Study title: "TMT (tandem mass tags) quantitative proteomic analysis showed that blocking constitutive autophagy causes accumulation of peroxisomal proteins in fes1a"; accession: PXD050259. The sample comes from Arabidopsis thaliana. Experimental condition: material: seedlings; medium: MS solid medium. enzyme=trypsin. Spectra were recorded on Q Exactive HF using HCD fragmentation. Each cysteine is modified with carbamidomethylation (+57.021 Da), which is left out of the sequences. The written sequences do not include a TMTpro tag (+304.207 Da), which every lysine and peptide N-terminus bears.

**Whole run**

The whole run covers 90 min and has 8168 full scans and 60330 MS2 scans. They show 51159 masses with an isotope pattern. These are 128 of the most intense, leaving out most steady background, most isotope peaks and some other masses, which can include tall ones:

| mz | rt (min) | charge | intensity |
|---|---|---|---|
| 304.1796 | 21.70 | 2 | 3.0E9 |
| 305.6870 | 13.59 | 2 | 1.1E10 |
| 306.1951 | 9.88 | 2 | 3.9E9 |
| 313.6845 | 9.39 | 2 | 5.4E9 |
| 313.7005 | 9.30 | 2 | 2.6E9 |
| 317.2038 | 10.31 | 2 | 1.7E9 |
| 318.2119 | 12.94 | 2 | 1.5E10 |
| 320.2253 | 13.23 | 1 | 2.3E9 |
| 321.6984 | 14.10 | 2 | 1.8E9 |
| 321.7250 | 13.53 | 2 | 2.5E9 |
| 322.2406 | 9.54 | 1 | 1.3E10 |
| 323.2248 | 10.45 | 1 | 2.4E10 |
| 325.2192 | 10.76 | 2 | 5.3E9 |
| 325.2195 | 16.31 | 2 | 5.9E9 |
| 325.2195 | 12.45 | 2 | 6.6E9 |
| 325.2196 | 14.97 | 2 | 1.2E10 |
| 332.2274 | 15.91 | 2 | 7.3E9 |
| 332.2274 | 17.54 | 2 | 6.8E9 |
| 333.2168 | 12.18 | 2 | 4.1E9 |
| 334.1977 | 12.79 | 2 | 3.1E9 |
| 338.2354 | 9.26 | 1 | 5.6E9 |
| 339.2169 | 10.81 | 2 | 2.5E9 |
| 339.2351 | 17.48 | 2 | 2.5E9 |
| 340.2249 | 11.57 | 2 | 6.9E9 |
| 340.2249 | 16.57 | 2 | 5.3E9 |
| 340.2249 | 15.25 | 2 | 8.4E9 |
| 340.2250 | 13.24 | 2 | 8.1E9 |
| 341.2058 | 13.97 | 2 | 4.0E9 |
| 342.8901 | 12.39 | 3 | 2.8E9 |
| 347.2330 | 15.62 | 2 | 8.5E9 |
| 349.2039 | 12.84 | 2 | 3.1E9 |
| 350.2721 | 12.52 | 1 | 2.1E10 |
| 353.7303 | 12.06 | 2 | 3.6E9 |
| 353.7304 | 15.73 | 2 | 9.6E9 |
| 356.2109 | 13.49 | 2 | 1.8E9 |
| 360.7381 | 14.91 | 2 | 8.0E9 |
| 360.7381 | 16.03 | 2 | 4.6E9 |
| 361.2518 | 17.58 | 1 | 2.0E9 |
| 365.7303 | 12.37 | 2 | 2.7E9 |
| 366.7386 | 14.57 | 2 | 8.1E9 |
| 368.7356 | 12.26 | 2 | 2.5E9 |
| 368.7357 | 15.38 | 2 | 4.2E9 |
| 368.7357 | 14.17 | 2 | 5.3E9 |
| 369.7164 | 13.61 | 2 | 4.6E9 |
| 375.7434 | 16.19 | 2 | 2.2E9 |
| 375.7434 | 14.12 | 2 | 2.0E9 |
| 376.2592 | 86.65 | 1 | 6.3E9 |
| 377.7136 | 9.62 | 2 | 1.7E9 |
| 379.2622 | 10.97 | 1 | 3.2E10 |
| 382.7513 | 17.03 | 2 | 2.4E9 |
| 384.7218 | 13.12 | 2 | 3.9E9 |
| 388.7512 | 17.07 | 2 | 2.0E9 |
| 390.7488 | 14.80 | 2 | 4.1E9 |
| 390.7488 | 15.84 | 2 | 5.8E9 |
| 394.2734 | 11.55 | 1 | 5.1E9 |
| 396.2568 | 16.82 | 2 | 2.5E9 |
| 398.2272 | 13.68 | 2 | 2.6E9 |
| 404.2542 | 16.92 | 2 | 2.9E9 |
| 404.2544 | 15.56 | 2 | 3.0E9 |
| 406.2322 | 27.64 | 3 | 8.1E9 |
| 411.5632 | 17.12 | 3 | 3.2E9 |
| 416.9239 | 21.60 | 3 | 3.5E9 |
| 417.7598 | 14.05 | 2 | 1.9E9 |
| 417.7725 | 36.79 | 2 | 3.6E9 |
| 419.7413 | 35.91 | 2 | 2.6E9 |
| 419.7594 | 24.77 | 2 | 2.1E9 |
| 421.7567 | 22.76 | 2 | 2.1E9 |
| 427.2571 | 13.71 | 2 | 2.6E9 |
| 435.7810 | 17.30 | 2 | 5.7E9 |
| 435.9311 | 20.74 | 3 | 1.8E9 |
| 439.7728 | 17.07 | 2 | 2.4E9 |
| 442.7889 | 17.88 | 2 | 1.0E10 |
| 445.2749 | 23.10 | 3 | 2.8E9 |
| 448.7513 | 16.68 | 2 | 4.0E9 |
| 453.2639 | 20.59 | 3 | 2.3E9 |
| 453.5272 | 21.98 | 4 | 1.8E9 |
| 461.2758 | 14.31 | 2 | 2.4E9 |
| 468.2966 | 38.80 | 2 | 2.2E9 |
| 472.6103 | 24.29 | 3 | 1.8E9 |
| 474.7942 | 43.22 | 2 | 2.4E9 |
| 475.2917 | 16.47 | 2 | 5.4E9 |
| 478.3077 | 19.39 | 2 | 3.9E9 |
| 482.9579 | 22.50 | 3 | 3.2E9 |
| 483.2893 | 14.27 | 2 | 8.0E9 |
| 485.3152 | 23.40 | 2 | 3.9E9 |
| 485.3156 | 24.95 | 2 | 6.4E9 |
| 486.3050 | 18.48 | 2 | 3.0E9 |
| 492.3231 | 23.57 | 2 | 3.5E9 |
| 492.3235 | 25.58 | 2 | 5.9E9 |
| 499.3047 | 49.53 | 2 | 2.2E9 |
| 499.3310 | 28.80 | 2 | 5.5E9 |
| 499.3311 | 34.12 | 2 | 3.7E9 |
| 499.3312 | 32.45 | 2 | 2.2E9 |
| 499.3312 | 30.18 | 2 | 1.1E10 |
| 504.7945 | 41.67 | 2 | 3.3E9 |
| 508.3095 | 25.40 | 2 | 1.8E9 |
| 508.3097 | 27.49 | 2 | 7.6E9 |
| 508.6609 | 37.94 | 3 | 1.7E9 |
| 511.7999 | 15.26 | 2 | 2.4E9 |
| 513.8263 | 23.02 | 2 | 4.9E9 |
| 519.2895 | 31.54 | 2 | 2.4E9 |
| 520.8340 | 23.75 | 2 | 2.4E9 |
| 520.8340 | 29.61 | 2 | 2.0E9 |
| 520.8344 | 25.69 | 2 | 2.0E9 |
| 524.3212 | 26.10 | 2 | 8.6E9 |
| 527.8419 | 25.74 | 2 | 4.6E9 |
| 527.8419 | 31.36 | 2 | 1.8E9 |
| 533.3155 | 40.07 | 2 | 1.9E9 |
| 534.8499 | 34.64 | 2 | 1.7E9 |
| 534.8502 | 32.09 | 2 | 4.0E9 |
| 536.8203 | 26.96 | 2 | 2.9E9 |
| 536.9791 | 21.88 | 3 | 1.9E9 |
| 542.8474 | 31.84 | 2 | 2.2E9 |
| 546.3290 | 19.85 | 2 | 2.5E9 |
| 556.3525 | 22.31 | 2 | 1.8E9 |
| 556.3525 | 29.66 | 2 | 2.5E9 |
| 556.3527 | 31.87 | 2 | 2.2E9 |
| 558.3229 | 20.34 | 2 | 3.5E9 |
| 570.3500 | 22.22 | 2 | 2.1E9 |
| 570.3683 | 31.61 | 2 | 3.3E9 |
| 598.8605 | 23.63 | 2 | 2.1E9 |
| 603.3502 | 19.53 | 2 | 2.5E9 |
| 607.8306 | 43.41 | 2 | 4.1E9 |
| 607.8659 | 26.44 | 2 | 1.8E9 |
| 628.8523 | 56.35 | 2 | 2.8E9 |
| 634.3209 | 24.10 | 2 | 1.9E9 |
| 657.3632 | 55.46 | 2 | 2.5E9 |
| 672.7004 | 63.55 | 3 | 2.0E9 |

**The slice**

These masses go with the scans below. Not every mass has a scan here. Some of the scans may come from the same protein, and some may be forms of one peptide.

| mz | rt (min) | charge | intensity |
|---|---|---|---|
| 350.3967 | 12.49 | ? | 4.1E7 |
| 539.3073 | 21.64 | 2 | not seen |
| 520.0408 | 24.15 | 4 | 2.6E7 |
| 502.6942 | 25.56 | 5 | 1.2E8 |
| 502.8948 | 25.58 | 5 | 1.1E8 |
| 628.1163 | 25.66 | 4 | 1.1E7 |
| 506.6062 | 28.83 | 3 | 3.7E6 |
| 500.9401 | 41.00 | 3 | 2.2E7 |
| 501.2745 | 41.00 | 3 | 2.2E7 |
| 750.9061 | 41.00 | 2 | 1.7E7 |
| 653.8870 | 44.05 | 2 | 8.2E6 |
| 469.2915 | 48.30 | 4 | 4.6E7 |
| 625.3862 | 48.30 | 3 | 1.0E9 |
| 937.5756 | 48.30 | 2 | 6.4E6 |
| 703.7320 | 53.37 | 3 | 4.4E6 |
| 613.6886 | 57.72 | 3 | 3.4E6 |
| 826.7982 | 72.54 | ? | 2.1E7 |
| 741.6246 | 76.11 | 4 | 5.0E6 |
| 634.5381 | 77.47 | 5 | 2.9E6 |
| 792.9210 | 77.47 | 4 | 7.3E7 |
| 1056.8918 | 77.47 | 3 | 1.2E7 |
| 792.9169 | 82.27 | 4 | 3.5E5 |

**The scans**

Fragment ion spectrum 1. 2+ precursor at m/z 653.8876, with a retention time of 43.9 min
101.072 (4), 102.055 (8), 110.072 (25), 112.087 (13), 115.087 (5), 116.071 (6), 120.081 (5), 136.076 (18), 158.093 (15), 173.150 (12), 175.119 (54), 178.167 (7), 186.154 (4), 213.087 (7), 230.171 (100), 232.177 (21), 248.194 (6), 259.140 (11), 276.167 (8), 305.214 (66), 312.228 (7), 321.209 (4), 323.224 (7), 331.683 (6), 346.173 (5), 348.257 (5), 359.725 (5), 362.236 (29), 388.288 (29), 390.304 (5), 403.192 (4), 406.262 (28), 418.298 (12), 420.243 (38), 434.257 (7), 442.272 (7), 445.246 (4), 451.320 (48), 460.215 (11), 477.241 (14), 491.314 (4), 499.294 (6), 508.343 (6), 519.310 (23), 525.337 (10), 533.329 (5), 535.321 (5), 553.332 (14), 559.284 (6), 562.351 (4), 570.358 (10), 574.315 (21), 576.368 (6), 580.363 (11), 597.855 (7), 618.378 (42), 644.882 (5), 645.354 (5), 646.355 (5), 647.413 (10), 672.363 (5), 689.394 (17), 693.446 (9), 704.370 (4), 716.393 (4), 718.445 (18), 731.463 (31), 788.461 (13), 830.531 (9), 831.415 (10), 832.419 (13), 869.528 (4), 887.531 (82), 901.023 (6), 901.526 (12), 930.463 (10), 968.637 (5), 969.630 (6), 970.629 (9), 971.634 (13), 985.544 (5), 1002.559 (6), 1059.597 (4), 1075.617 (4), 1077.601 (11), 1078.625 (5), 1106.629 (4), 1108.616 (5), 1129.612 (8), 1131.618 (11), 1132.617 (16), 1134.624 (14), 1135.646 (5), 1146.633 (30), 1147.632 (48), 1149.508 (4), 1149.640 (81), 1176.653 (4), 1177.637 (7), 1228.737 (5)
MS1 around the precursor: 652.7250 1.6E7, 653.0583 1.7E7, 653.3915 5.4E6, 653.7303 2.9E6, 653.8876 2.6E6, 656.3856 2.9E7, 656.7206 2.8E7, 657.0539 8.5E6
Peptide: DVVLVGGSTR
ID confidence: 0.99
From: Heat shock 70 kDa protein 1 (HSP70-1, P22953) (or a close relative)
Identified fragments:
112.087 → imm R-NH3
158.093 → y1-NH3
175.119 → y1
259.140 → y2-NH3
276.167 → y2
305.214 → whole tag
312.228 → internal VVL
346.173 → y3-NH3
403.192 → y4-NH3
420.243 → b1
460.215 → y5-NH3
477.241 → y5
491.314 → a2
519.310 → b2
559.284 → y6-NH3
618.378 → b3
644.882 → precursor-H2O++
672.363 → y7-NH3
689.394 → y7
731.463 → b4
788.461 → y8
830.531 → b5
887.531 → y9

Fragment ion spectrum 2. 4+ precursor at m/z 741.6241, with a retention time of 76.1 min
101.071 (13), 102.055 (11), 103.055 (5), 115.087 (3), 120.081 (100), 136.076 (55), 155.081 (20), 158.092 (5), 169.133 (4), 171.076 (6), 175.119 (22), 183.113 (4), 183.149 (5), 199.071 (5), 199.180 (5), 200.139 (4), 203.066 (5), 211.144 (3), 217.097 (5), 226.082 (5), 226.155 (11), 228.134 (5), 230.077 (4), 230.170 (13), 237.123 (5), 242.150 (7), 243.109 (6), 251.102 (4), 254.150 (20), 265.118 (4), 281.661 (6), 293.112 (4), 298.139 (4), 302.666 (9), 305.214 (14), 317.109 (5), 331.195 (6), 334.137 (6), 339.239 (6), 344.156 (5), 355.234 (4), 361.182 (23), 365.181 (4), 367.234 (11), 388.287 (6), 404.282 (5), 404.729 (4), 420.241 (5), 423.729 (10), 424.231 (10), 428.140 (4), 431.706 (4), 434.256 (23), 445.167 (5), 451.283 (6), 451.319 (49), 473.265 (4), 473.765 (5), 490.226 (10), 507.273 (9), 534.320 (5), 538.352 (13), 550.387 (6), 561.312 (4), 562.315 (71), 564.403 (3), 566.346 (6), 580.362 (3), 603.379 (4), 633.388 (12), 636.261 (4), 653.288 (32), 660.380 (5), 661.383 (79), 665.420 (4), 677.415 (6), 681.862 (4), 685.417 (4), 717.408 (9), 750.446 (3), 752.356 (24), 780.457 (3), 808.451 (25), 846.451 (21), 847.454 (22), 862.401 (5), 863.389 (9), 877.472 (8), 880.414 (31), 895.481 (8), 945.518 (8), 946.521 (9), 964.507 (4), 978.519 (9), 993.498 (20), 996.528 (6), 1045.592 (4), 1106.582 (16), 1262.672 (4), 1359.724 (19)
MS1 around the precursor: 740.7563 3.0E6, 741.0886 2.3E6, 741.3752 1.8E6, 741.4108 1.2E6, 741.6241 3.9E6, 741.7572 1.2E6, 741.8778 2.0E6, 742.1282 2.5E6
Peptide: EQVFSTYSDNQPGVLIQVYEGER picked at isotope +1
ID confidence: 0.85
Next best: EQVFSTYSDN(+0.98)QPGVLIQVYEGER - 0.10
The 1 Da shift has two readings: isotope or deamidation.
From: Heat shock 70 kDa protein 1 (HSP70-1, P22953) (or a close relative)
Identified fragments, assuming the first:
101.071 → imm Q
102.055 → imm E
120.081 → imm F
136.076 → imm Y
155.081 → internal PG
158.092 → y1-NH3
175.119 → y1
200.139 → internal QV-CO
203.066 → internal SD
228.134 → internal QV
230.077 → internal DN
237.123 → internal TY-CO
242.150 → internal IQ
243.109 → internal NQ
251.102 → internal YS
254.150 → internal PGV
265.118 → internal TY
293.112 → internal YE
305.214 → whole tag
317.109 → internal SDN
344.156 → y3-NH3
355.234 → internal LIQ
361.182 → y3
367.234 → internal PGVL
431.706 → y7-H2O++
434.256 → b1
445.167 → internal SDNQ
490.226 → y4
534.320 → a2
562.315 → b2
633.388 → a3
636.261 → y5-NH3
653.288 → y5
661.383 → b3
752.356 → y6
780.457 → a4
808.451 → b4
862.401 → y7-H2O
863.389 → y7-NH3
877.472 → b5-H2O
880.414 → y7
895.481 → b5
978.519 → b6-H2O
993.498 → y8
996.528 → b6
1106.582 → y9
1262.672 → y11
1359.724 → y12

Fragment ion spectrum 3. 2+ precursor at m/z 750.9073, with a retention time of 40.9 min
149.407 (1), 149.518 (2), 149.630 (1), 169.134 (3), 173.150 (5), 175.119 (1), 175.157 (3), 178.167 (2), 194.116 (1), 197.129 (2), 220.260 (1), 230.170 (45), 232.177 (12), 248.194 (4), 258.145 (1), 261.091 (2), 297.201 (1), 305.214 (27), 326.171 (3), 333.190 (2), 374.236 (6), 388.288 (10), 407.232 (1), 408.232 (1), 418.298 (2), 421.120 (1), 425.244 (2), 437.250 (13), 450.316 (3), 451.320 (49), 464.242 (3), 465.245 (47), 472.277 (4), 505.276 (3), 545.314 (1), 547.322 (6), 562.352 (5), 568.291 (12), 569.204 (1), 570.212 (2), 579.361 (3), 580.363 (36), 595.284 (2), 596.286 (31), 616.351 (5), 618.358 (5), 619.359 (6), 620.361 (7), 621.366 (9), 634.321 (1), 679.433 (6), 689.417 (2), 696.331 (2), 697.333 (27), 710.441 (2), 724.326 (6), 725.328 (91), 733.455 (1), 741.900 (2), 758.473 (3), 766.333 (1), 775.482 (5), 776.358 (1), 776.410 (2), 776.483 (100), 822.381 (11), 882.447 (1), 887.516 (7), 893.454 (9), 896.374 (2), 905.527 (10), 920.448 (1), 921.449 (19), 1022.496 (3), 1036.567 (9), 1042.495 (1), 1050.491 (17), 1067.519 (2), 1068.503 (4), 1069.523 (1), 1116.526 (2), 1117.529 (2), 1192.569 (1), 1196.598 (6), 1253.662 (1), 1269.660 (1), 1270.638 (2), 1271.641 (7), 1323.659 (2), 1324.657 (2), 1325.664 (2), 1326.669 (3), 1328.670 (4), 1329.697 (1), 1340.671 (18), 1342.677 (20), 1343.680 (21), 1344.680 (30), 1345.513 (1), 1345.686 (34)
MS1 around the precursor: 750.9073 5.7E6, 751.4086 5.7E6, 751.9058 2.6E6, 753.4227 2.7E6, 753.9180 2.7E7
Peptide: CMEPVEK
ID confidence: 0.99
From: Heat shock 70 kDa protein 1 (HSP70-1, P22953) (or a close relative)
Identified fragments:
169.134 → internal PV-CO
197.129 → internal PV
261.091 → internal ME
305.214 → whole tag
326.171 → internal EPV
437.250 → a1
451.320 → y1
465.245 → b1
562.352 → y2-H2O
568.291 → a2
580.363 → y2
596.286 → b2
679.433 → y3
697.333 → a3
725.328 → b3
741.900 → precursor-H2O++
758.473 → y4-H2O
776.483 → y4
822.381 → b4
887.516 → y5-H2O
893.454 → a5
905.527 → y5
921.449 → b5
1022.496 → a6
1036.567 → y6
1050.491 → b6

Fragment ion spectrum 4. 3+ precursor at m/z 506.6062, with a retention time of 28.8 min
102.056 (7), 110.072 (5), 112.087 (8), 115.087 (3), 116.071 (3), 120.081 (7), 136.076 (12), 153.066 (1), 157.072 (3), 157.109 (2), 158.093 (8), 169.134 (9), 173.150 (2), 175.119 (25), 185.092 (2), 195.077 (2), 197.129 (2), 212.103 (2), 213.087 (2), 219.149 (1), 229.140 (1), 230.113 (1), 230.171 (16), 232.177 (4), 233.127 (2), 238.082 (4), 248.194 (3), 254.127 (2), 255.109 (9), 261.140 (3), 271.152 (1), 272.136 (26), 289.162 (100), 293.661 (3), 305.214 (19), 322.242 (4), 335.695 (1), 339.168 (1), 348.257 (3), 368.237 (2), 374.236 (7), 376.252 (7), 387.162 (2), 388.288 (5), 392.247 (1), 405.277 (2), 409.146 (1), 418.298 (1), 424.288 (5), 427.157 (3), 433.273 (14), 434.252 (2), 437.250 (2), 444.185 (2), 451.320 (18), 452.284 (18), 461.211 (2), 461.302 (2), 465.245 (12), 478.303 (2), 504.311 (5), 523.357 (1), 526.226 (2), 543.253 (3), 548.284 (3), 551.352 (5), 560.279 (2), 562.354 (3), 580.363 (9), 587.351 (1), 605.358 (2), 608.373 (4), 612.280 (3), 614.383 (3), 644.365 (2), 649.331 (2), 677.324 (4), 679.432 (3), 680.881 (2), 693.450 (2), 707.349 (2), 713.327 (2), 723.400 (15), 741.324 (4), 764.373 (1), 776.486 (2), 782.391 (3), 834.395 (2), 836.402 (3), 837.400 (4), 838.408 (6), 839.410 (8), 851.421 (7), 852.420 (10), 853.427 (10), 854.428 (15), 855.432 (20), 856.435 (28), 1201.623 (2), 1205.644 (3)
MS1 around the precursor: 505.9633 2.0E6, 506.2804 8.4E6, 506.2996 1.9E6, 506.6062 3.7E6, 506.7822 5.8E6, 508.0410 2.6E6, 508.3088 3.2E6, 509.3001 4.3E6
Peptide: CM(+15.99)EPVEK picked at isotope +1
ID confidence: 0.90
From: Heat shock 70 kDa protein 1 (HSP70-1, P22953) (or a close relative)
Identified fragments:
102.056 → imm E
305.214 → whole tag
437.250 → a1
451.320 → y1
465.245 → b1
548.284 → b2-CH4SO
562.354 → y2-H2O
580.363 → y2
612.280 → b2
677.324 → b3-CH4SO
679.432 → y3
713.327 → a3
741.324 → b3
776.486 → y4

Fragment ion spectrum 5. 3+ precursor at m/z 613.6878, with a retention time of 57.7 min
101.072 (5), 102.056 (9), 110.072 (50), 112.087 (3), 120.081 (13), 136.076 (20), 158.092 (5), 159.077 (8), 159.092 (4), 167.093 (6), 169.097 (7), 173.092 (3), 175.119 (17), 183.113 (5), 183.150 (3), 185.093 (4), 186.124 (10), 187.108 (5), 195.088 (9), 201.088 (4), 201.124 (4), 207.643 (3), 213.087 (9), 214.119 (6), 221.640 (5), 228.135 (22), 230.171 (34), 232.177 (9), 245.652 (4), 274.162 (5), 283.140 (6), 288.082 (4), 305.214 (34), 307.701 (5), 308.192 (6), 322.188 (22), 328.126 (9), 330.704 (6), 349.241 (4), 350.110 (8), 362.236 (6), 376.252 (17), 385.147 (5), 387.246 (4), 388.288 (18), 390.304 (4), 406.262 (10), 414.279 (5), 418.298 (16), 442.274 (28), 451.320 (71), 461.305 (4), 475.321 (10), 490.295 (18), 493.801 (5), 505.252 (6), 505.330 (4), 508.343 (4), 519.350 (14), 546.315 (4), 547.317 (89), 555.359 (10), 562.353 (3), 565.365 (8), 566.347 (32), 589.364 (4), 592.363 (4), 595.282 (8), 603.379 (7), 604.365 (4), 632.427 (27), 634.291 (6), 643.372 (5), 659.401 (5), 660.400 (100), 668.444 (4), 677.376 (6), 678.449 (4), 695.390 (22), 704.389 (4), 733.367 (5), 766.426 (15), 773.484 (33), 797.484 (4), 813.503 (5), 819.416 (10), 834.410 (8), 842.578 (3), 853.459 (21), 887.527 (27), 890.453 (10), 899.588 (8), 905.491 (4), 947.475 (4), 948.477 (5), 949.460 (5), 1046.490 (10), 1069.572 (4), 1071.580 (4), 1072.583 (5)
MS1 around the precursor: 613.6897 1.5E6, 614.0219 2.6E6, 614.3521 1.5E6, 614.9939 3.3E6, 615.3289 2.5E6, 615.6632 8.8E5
Peptide: ANGILNVSAEDK
ID confidence: 0.99
From: Heat shock 70 kDa protein 1 (HSP70-1, P22953) (or a close relative)
Identified fragments:
102.056 → imm E
305.214 → whole tag
376.252 → b1
451.320 → y1
490.295 → b2
547.317 → b3
566.347 → y2
643.372 → b4-NH3
660.400 → b4
677.376 → y3-H2O
695.390 → y3
766.426 → y4
773.484 → b5
853.459 → y5
887.527 → b6

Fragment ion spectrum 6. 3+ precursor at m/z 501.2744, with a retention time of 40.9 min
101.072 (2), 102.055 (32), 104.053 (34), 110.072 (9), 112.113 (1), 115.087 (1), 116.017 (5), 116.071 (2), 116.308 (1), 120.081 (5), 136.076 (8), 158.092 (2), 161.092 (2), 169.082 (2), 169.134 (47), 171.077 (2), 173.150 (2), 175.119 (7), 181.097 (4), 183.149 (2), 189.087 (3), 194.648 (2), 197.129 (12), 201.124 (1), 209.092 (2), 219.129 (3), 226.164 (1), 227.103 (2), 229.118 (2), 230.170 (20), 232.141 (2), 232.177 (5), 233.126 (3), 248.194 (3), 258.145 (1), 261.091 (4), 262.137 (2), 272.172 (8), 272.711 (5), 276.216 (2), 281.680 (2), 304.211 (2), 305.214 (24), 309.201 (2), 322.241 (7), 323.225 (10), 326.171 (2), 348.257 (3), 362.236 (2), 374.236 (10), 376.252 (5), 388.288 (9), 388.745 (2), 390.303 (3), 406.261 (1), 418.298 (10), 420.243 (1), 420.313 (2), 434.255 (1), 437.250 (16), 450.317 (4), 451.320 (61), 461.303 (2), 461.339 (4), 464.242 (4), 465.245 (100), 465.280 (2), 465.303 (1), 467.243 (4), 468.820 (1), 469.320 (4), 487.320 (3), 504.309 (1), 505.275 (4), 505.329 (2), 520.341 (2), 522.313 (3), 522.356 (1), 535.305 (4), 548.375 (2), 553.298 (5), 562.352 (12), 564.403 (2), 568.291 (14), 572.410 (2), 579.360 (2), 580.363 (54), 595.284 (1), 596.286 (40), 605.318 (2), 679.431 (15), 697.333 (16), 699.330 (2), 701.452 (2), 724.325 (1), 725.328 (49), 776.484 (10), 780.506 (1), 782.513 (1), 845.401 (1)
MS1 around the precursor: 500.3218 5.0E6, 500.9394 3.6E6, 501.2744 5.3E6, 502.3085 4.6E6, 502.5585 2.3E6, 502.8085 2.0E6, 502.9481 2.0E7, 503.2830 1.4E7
Peptide: CMEPVEK picked at isotope +1
ID confidence: 0.98
From: Heat shock 70 kDa protein 1 (HSP70-1, P22953) (or a close relative)
Identified fragments:
102.055 → imm E
104.053 → imm M
169.134 → internal PV-CO
197.129 → internal PV
201.124 → internal VE-CO
209.092 → internal EP-H2O
226.164 → y1++
227.103 → internal EP
229.118 → internal VE
261.091 → internal ME
281.680 → y2-H2O++
305.214 → whole tag
326.171 → internal EPV
388.745 → y4++
437.250 → a1
451.320 → y1
465.245 → b1
562.352 → y2-H2O
568.291 → a2
580.363 → y2
596.286 → b2
679.431 → y3
697.333 → a3
725.328 → b3
776.484 → y4

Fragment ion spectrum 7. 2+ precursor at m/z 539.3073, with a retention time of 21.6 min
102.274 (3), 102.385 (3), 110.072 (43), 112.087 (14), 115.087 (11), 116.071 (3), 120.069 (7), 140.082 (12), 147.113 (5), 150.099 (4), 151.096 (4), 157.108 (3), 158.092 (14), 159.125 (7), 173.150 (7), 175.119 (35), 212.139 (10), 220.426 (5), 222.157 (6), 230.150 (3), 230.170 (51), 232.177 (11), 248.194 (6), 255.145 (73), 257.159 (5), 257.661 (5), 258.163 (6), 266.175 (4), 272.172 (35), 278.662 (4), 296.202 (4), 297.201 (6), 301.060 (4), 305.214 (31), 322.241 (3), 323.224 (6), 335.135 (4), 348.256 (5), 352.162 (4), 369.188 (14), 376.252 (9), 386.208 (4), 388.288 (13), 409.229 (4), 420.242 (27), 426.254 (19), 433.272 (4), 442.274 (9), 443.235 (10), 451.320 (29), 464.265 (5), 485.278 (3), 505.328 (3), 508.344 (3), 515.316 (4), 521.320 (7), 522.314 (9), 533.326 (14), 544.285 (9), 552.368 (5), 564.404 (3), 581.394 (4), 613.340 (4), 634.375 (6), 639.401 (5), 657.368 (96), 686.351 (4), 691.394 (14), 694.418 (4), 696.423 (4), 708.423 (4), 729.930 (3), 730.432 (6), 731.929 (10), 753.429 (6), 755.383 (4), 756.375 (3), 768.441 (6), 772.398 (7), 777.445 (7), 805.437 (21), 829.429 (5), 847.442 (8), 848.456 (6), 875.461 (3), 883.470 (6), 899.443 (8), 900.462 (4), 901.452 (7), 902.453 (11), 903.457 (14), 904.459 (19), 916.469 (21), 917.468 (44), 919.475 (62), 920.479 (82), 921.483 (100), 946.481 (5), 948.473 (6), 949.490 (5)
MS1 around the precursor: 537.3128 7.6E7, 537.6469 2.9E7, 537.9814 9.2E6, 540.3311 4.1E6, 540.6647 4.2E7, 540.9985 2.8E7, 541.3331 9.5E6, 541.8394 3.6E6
Peptide: DITGNPR picked at isotope +1
ID confidence: 0.98
From: Heat shock 70 kDa protein 1 (HSP70-1, P22953) (or a close relative)
Identified fragments:
112.087 → imm R-NH3
157.108 → y1-H2O
158.092 → y1-NH3
175.119 → y1
255.145 → y2-NH3
272.172 → y2
305.214 → whole tag
369.188 → y3-NH3
420.242 → b1
443.235 → y4
505.328 → a2
515.316 → b2-H2O
533.326 → b2
544.285 → y5
634.375 → b3
657.368 → y6
691.394 → b4
777.445 → a5
805.437 → b5

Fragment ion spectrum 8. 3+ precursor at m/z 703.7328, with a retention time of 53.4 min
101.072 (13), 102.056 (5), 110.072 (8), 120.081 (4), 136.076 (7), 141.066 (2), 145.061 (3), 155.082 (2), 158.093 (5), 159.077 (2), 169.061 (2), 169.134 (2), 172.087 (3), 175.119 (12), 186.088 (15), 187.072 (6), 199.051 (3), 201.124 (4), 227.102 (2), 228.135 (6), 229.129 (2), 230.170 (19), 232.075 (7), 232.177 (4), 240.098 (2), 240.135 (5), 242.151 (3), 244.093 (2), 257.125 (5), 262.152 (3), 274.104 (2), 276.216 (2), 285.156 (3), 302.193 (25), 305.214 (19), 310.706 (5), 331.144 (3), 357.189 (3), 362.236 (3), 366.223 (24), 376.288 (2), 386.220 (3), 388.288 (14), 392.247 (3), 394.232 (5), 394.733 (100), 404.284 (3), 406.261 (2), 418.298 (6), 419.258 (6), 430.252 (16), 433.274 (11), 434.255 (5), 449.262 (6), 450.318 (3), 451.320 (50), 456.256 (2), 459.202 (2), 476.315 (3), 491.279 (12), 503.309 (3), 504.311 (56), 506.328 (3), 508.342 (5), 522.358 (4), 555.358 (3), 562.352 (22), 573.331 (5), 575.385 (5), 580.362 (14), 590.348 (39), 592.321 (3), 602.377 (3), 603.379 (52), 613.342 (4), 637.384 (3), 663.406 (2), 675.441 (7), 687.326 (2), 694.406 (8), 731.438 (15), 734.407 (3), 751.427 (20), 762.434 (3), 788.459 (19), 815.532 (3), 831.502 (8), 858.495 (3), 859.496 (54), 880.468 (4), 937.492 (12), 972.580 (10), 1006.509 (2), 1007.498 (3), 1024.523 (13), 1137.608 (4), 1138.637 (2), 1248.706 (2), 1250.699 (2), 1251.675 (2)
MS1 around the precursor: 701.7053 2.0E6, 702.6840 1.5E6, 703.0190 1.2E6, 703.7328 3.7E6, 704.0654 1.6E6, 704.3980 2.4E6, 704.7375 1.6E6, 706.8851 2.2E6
Peptide: GAAVQGAILSGEGNEK
ID confidence: 0.99
From: Heat shock 70 kDa protein 1 (HSP70-1, P22953)
Identified fragments:
101.072 → imm Q
102.056 → imm E
145.061 → internal SG
158.093 → internal QG-CO
159.077 → internal GE-CO
169.061 → internal GE-H2O
186.088 → internal QG
187.072 → internal GE
201.124 → internal LS
228.135 → internal VQ
242.151 → internal AAV
244.093 → internal NE
257.125 → internal QGA
274.104 → internal SGE
285.156 → internal VQG
305.214 → whole tag
362.236 → b1
433.274 → b2
451.320 → y1
476.315 → a3
504.311 → b3
562.352 → y2-H2O
575.385 → a4
580.362 → y2
603.379 → b4
694.406 → y3
731.438 → b5
734.407 → y4-NH3
751.427 → y4
788.459 → b6
831.502 → a7
859.496 → b7
880.468 → y5
937.492 → y6
972.580 → b8
1006.509 → y7-H2O
1007.498 → y7-NH3
1024.523 → y7
1137.608 → y8
1250.699 → y9

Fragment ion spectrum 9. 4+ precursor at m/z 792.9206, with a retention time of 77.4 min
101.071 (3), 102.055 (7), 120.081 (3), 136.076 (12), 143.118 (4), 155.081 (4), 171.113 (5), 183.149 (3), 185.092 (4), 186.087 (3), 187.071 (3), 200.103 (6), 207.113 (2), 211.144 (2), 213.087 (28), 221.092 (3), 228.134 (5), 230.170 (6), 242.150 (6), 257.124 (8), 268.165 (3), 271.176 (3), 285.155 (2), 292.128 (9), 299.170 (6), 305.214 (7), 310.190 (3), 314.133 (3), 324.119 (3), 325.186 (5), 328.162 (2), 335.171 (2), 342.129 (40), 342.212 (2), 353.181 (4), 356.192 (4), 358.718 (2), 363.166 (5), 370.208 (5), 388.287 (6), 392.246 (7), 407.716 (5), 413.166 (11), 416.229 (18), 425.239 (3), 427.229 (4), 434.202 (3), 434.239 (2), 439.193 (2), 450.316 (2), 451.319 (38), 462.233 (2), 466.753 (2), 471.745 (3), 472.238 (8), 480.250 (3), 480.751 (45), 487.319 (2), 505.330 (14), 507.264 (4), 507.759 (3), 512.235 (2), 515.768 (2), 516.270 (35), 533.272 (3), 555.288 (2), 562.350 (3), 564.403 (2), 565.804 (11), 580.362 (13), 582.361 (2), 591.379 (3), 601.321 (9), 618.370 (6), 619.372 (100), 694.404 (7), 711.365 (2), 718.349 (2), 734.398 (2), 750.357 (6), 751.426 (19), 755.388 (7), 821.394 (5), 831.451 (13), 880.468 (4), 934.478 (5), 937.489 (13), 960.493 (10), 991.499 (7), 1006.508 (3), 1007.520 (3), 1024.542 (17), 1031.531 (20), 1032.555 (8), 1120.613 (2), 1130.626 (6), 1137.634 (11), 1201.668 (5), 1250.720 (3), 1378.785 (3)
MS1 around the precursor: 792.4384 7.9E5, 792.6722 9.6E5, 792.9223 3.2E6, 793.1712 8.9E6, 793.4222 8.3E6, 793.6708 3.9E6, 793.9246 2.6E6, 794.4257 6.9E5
Relative to scan 8, this peptide measures about 1059.48 Da heavier. Recurring here: scan 8's y1, y2, y3, y4, y5 and y6.
Peptide: SINPDEAVAYGAAVQGAILSGEGNEK
ID confidence: 0.99
From: Heat shock 70 kDa protein 1 (HSP70-1, P22953)
Identified fragments:
101.071 → imm Q
102.055 → imm E
136.076 → imm Y
200.103 → internal GAA
242.150 → internal AVA
257.124 → internal QGA
285.155 → internal VQG
292.128 → internal AYG
299.170 → internal AVQ
305.214 → whole tag
324.119 → internal PDE-H2O
325.186 → internal INP
342.129 → internal PDE
356.192 → internal AVQG
363.166 → internal AYGA
370.208 → internal AAVQ
392.246 → b1
413.166 → internal PDEA
451.319 → y1
487.319 → b2-H2O
505.330 → b2
512.235 → internal PDEAV
562.350 → y2-H2O
580.362 → y2
591.379 → a3
619.372 → b3
694.404 → y3
734.398 → y4-NH3
751.426 → y4
831.451 → b5
880.468 → y5
937.489 → y6
960.493 → b6
1006.508 → y7-H2O
1007.520 → y7-H2O 13C
1031.531 → b7

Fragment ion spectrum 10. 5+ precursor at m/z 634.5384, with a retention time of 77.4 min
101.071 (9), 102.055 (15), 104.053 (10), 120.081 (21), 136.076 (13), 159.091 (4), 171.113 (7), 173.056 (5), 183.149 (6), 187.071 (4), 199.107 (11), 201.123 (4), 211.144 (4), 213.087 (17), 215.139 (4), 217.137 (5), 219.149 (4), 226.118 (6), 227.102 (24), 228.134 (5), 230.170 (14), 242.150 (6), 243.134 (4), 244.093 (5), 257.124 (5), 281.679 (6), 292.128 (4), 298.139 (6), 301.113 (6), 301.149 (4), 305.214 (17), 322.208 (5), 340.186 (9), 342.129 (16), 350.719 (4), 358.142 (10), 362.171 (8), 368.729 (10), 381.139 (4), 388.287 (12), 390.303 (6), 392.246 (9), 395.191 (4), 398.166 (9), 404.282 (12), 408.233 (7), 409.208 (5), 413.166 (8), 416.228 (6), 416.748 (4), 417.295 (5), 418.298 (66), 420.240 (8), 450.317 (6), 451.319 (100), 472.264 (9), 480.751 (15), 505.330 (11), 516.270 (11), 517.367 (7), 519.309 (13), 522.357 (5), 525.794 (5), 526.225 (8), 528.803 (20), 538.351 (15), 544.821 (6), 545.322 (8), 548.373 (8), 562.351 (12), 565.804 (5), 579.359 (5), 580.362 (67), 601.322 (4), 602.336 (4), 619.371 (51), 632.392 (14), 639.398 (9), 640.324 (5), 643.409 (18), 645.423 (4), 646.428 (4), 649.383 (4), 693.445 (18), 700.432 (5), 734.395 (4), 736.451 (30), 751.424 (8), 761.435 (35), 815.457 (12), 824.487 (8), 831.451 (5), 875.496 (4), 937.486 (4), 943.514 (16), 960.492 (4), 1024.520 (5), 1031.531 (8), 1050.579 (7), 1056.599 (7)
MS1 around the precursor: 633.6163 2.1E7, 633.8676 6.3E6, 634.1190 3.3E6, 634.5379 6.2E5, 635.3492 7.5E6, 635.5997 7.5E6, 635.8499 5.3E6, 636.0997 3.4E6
The same neutral mass as scan 9, in a different charge state and at about the same time. Shared peaks include scan 9's b3, b5, b6, b7, y1, y2, y4 and y6.
Peptide: SINPDEAVAYGAAVQGAILSGEGNEK
ID confidence: 0.90
From: Heat shock 70 kDa protein 1 (HSP70-1, P22953)
Identified fragments:
101.071 → imm Q
102.055 → imm E
136.076 → imm Y
242.150 → internal AVA
244.093 → internal GEG
257.124 → internal QGA
281.679 → y2-H2O++
292.128 → internal AYG
301.113 → internal EGN
305.214 → whole tag
342.129 → internal PDE
392.246 → b1
413.166 → internal PDEA
451.319 → y1
505.330 → b2
562.351 → y2-H2O
580.362 → y2
619.371 → b3
734.395 → y4-NH3
751.424 → y4
831.451 → b5
937.486 → y6
960.492 → b6
1024.520 → y7
1031.531 → b7
Apparently also in the isolation window: LPQGDQLFVDAPEMIEK [z=4] - b3 643.409, y3 693.445, b4 700.432, b5 815.457, y4 824.487, b6 943.514, y6 1050.579, b7 1056.599

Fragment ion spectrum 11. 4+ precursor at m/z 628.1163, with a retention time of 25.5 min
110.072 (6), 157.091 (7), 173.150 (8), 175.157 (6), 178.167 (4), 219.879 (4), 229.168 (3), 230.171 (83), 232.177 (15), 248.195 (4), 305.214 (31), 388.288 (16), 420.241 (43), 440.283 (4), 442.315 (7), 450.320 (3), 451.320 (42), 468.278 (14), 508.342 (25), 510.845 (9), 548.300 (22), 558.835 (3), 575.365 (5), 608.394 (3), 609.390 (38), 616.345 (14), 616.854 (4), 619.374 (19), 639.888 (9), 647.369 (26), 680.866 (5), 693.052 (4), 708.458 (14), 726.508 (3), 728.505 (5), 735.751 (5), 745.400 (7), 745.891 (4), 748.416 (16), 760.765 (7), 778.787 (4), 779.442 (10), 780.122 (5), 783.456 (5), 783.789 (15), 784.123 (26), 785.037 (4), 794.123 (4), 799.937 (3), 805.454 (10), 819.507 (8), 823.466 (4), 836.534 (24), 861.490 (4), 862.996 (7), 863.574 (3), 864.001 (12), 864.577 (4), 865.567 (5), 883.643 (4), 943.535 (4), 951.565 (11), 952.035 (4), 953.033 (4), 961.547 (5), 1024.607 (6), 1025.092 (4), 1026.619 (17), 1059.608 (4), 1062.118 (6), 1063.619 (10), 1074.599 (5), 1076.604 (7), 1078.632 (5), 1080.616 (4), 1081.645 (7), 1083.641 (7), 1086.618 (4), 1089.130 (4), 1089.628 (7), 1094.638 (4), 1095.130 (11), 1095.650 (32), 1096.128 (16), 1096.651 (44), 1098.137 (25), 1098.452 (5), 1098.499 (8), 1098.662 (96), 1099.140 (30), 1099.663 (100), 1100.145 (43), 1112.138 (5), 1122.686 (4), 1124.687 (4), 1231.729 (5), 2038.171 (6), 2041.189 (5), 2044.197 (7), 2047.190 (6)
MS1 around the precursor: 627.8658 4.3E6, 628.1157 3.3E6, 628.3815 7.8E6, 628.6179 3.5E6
Peptide: YKSEDEEHKK
ID confidence: 0.99
From: Heat shock 70 kDa protein 1 (HSP70-1, P22953) (or a close relative)
Identified fragments:
110.072 → imm H
305.214 → whole tag
440.283 → a1
442.315 → y2++
451.320 → y1
468.278 → b1
510.845 → y3++
558.835 → b4++
575.365 → y4++
616.345 → b5++
639.888 → y5++
680.866 → b6++

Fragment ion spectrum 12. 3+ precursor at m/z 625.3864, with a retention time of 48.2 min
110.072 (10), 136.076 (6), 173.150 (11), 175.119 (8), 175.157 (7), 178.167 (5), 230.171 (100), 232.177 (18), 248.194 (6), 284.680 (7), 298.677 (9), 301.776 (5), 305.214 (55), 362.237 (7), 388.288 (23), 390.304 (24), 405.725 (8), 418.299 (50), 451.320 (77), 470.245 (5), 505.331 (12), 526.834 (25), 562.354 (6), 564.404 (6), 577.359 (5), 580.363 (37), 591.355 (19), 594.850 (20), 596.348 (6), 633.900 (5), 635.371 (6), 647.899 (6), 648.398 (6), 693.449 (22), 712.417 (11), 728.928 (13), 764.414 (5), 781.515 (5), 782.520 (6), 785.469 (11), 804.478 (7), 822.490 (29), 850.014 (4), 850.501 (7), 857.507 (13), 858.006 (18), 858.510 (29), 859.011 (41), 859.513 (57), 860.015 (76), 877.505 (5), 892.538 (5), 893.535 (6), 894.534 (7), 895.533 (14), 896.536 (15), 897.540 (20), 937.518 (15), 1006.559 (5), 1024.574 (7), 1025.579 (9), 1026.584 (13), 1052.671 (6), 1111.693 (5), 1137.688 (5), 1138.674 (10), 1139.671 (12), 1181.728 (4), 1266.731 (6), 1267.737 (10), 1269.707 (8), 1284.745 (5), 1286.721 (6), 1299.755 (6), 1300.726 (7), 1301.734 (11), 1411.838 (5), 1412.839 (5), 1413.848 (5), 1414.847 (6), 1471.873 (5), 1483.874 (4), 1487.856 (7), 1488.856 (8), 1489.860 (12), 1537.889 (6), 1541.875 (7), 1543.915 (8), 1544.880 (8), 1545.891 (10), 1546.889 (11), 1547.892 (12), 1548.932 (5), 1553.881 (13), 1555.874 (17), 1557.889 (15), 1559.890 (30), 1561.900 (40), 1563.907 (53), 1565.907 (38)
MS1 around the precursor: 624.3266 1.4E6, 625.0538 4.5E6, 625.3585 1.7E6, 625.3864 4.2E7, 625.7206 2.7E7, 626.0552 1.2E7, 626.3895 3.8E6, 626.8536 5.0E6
Peptide: LSKDEIEK
ID confidence: 0.99
From: Heat shock 70 kDa protein 1 (HSP70-1, P22953) (or a close relative)
Identified fragments:
305.214 → whole tag
390.304 → a1
418.299 → b1
451.320 → y1
505.331 → b2
526.834 → b4++
562.354 → y2-H2O
580.363 → y2
591.355 → b5++
635.371 → internal SKD
647.899 → b6++
648.398 → b6++ 13C
693.449 → y3
712.417 → b7++
728.928 → y7++
764.414 → internal SKDE
804.478 → y4-H2O
822.490 → y4
937.518 → y5
1052.671 → b4

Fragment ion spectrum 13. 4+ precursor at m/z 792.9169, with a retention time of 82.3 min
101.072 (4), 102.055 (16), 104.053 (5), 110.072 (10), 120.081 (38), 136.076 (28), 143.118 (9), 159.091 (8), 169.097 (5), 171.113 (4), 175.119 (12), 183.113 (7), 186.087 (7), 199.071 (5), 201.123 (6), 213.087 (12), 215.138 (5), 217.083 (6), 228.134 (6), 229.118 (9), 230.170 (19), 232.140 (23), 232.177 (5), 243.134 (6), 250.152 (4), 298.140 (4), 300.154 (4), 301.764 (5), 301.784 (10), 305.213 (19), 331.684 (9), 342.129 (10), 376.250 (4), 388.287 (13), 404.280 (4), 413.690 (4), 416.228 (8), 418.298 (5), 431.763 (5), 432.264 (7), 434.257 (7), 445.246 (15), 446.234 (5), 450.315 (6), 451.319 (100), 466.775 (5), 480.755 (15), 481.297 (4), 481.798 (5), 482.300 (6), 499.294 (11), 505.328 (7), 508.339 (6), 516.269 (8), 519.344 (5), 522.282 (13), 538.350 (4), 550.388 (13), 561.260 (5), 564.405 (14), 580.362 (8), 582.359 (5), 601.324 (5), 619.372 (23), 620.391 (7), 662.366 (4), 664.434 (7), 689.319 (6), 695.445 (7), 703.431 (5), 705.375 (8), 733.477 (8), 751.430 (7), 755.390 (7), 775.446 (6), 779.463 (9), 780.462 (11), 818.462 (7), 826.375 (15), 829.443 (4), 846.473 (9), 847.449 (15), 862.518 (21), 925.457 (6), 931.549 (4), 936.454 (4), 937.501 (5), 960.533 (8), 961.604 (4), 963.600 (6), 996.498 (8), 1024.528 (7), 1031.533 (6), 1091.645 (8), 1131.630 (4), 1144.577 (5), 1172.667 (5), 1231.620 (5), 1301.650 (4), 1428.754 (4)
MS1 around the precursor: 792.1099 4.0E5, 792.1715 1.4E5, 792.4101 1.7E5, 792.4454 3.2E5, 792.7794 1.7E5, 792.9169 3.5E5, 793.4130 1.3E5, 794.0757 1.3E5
Same precursor as scan 9, but 5 min later. Shared peaks include that scan's b2, b3, b7, y1, y2, y4 and y6.
Peptide: SINPDEAVAYGAAVQGAILSGEGNEK
ID confidence: 0.90
From: Heat shock 70 kDa protein 1 (HSP70-1, P22953)
Identified fragments:
101.072 → imm Q
102.055 → imm E
136.076 → imm Y
300.154 → internal EAV
305.213 → whole tag
342.129 → internal PDE
451.319 → y1
505.328 → b2
580.362 → y2
619.372 → b3
751.430 → y4
937.501 → y6
1024.528 → y7
1031.533 → b7
Apparently also in the isolation window: EINGAGINASFAVHQDVDGR [z=3] - y1 175.119, y2 232.140, y4 446.234, y5 561.260, y6 689.319, y7 826.375

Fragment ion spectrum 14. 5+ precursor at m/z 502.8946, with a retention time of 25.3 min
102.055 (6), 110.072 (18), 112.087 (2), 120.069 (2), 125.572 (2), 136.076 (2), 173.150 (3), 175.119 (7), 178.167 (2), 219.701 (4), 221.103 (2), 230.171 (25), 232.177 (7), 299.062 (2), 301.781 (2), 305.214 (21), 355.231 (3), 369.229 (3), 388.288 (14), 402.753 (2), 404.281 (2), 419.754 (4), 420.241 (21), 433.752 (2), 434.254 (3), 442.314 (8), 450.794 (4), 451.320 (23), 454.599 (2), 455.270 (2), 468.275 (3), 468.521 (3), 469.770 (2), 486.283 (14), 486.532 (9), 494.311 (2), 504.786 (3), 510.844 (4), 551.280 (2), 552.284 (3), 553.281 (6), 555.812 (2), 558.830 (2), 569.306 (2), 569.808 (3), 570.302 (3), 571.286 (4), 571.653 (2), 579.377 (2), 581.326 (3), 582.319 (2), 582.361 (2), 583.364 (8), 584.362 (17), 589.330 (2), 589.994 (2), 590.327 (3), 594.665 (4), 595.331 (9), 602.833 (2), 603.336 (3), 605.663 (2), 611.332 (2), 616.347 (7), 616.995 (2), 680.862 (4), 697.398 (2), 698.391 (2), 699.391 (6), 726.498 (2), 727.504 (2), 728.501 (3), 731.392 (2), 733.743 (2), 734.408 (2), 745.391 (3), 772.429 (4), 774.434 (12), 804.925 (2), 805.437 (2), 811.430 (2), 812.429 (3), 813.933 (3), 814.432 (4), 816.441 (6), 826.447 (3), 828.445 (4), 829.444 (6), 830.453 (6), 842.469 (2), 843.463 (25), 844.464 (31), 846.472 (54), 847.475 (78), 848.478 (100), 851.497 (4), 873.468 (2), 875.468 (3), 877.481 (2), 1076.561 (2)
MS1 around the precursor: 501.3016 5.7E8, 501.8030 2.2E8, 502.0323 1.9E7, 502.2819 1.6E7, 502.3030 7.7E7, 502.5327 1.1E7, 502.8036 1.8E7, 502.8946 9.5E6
Peptide: YKSEDEEHKK picked at isotope +1
ID confidence: 0.90
From: Heat shock 70 kDa protein 1 (HSP70-1, P22953) (or a close relative)
Identified fragments:
102.055 → imm E
110.072 → imm H
136.076 → imm Y
305.214 → whole tag
442.314 → y2++
450.794 → b2++
451.320 → y1
468.275 → b1
494.311 → b3++
510.844 → y3++
558.830 → b4++
616.347 → b5++
680.862 → b6++
697.398 → y6++
745.391 → b7++
805.437 → y8++

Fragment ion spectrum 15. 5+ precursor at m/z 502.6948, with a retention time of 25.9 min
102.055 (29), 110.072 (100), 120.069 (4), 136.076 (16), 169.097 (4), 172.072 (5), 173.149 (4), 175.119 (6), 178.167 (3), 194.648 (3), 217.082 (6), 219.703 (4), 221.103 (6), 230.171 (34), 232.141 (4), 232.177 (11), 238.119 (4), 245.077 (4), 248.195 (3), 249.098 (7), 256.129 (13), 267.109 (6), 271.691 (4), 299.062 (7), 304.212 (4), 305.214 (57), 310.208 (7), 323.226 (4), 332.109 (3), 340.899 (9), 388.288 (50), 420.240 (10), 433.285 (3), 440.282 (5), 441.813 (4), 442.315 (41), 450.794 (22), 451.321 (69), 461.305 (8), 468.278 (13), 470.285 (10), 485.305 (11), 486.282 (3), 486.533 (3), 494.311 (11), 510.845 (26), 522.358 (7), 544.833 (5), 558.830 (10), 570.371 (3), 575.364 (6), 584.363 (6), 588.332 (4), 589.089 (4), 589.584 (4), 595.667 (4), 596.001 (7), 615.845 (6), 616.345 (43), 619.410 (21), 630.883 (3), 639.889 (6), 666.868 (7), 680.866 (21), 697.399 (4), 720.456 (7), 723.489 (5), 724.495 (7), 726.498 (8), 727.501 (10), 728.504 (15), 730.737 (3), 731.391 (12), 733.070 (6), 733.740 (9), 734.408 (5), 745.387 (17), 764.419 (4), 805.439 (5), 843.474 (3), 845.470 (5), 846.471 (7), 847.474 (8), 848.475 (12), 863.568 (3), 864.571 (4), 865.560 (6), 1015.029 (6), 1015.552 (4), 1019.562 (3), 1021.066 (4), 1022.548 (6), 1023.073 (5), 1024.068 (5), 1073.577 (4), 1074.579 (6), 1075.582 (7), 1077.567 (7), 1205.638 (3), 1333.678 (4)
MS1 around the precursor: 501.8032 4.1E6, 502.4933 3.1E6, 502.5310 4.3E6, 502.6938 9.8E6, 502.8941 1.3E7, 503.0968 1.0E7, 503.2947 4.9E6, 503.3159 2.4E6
The same neutral mass as scan 11, at another charge and at about the same time. Shared peaks include scan 11's b4++, b5++, b6++, y1, y2++, y3++, y4++ and y5++.
Peptide: YKSEDEEHKK
ID confidence: 0.99
From: Heat shock 70 kDa protein 1 (HSP70-1, P22953) (or a close relative)
Identified fragments:
102.055 → imm E
110.072 → imm H
136.076 → imm Y
217.082 → internal SE
245.077 → internal ED
249.098 → internal EH-H2O
267.109 → internal EH
305.214 → whole tag
332.109 → internal SED
340.899 → y3+++
440.282 → a1
442.315 → y2++
450.794 → b2++
451.321 → y1
468.278 → b1
485.305 → b3-H2O++
494.311 → b3++
510.845 → y3++
558.830 → b4++
570.371 → internal HK
575.364 → y4++
616.345 → b5++
630.883 → y5-H2O++
639.889 → y5++
680.866 → b6++
697.399 → y6++
745.387 → b7++
805.439 → y8++
1021.066 → b9-H2O++

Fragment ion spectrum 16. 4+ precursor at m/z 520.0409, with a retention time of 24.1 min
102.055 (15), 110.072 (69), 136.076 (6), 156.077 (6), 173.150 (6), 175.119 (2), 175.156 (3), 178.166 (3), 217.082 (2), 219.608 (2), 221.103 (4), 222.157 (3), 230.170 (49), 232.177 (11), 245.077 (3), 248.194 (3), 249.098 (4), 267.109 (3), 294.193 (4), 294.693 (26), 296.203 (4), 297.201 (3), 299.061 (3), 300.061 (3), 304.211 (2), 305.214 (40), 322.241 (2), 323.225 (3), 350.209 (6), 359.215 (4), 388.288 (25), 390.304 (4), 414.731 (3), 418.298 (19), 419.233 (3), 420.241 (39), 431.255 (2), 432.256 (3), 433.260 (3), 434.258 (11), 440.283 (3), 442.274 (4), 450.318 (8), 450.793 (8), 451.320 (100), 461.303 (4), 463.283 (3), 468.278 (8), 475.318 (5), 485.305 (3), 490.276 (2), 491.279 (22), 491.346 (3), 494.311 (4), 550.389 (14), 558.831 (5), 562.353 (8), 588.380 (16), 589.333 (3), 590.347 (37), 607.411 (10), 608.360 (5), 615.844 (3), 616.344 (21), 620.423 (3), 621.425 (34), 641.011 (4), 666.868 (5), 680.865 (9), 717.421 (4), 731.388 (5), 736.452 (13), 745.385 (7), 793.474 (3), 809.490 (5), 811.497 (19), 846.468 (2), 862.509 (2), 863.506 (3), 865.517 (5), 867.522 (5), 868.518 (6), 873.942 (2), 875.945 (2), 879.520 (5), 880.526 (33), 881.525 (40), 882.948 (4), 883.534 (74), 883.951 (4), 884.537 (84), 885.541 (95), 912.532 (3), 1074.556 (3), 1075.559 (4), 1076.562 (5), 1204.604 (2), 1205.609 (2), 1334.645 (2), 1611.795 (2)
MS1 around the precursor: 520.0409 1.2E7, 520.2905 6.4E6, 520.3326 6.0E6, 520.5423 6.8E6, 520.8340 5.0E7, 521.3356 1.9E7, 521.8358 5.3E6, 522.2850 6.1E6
Compared with scan 11, this peptide measures about 432.30 Da lighter. The peaks in common include that scan's b1, b4++, b5++, b6++ and y1. Shifted by that mass, divided by the ion's charge: that scan's y3++ to 294.693 (y2++ here), y4++ to 359.215 (y3++ here).
Peptide: YKSEDEEHK
ID confidence: 0.99
From: Heat shock 70 kDa protein 1 (HSP70-1, P22953) (or a close relative)
Identified fragments:
102.055 → imm E
110.072 → imm H
136.076 → imm Y
294.693 → y2++
305.214 → whole tag
350.209 → y3-H2O++
359.215 → y3++
414.731 → y4-H2O++
440.283 → a1
450.793 → b2++
451.320 → y1
468.278 → b1
485.305 → b3-H2O++
494.311 → b3++
558.831 → b4++
588.380 → y2
616.344 → b5++
680.865 → b6++
717.421 → y3
745.385 → b7++
846.468 → y4

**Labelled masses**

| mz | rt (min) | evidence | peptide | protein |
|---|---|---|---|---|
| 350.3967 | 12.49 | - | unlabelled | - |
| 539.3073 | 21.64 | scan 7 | DITGNPR picked at isotope +1 | HSP70-1 (or a close relative) |
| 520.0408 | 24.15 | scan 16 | YKSEDEEHK | HSP70-1 (or a close relative) |
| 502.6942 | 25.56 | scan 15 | YKSEDEEHKK | HSP70-1 (or a close relative) |
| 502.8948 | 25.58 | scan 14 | YKSEDEEHKK picked at isotope +1 | HSP70-1 (or a close relative) |
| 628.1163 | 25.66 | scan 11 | YKSEDEEHKK | HSP70-1 (or a close relative) |
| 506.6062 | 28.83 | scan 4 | CM(+15.99)EPVEK picked at isotope +1 | HSP70-1 (or a close relative) |
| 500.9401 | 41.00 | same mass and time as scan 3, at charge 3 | CMEPVEK | HSP70-1 (or a close relative) |
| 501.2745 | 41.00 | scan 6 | CMEPVEK picked at isotope +1 | HSP70-1 (or a close relative) |
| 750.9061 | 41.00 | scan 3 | CMEPVEK | HSP70-1 (or a close relative) |
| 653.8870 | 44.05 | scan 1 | DVVLVGGSTR | HSP70-1 (or a close relative) |
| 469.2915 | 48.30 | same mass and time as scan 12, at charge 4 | LSKDEIEK | HSP70-1 (or a close relative) |
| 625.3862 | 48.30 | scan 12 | LSKDEIEK | HSP70-1 (or a close relative) |
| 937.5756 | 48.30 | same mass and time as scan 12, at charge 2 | LSKDEIEK | HSP70-1 (or a close relative) |
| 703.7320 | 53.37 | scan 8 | GAAVQGAILSGEGNEK | HSP70-1 |
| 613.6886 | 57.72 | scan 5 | ANGILNVSAEDK | HSP70-1 (or a close relative) |
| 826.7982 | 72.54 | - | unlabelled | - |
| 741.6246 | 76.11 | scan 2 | EQVFSTYSDNQPGVLIQVYEGER picked at isotope +1 | HSP70-1 (or a close relative) |
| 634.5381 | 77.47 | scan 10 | SINPDEAVAYGAAVQGAILSGEGNEK | HSP70-1 |
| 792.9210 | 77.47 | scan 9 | SINPDEAVAYGAAVQGAILSGEGNEK | HSP70-1 |
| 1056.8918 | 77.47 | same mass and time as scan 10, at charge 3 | SINPDEAVAYGAAVQGAILSGEGNEK | HSP70-1 |
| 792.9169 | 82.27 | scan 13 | SINPDEAVAYGAAVQGAILSGEGNEK | HSP70-1 |

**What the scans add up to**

- Scans 1, 2, 3, 4, 5, 6, 7, 8, 9, 10, 11, 12, 13, 14, 15 and 16: 10 peptides of Heat shock 70 kDa protein 1 (HSP70-1, P22953). These scans cover residues 258-264, 319-325, 339-348, 368-393, 431-453, 488-499, 516-523 and 531-540 of its 651 residues. 8 of the peptides could also come from a close relative.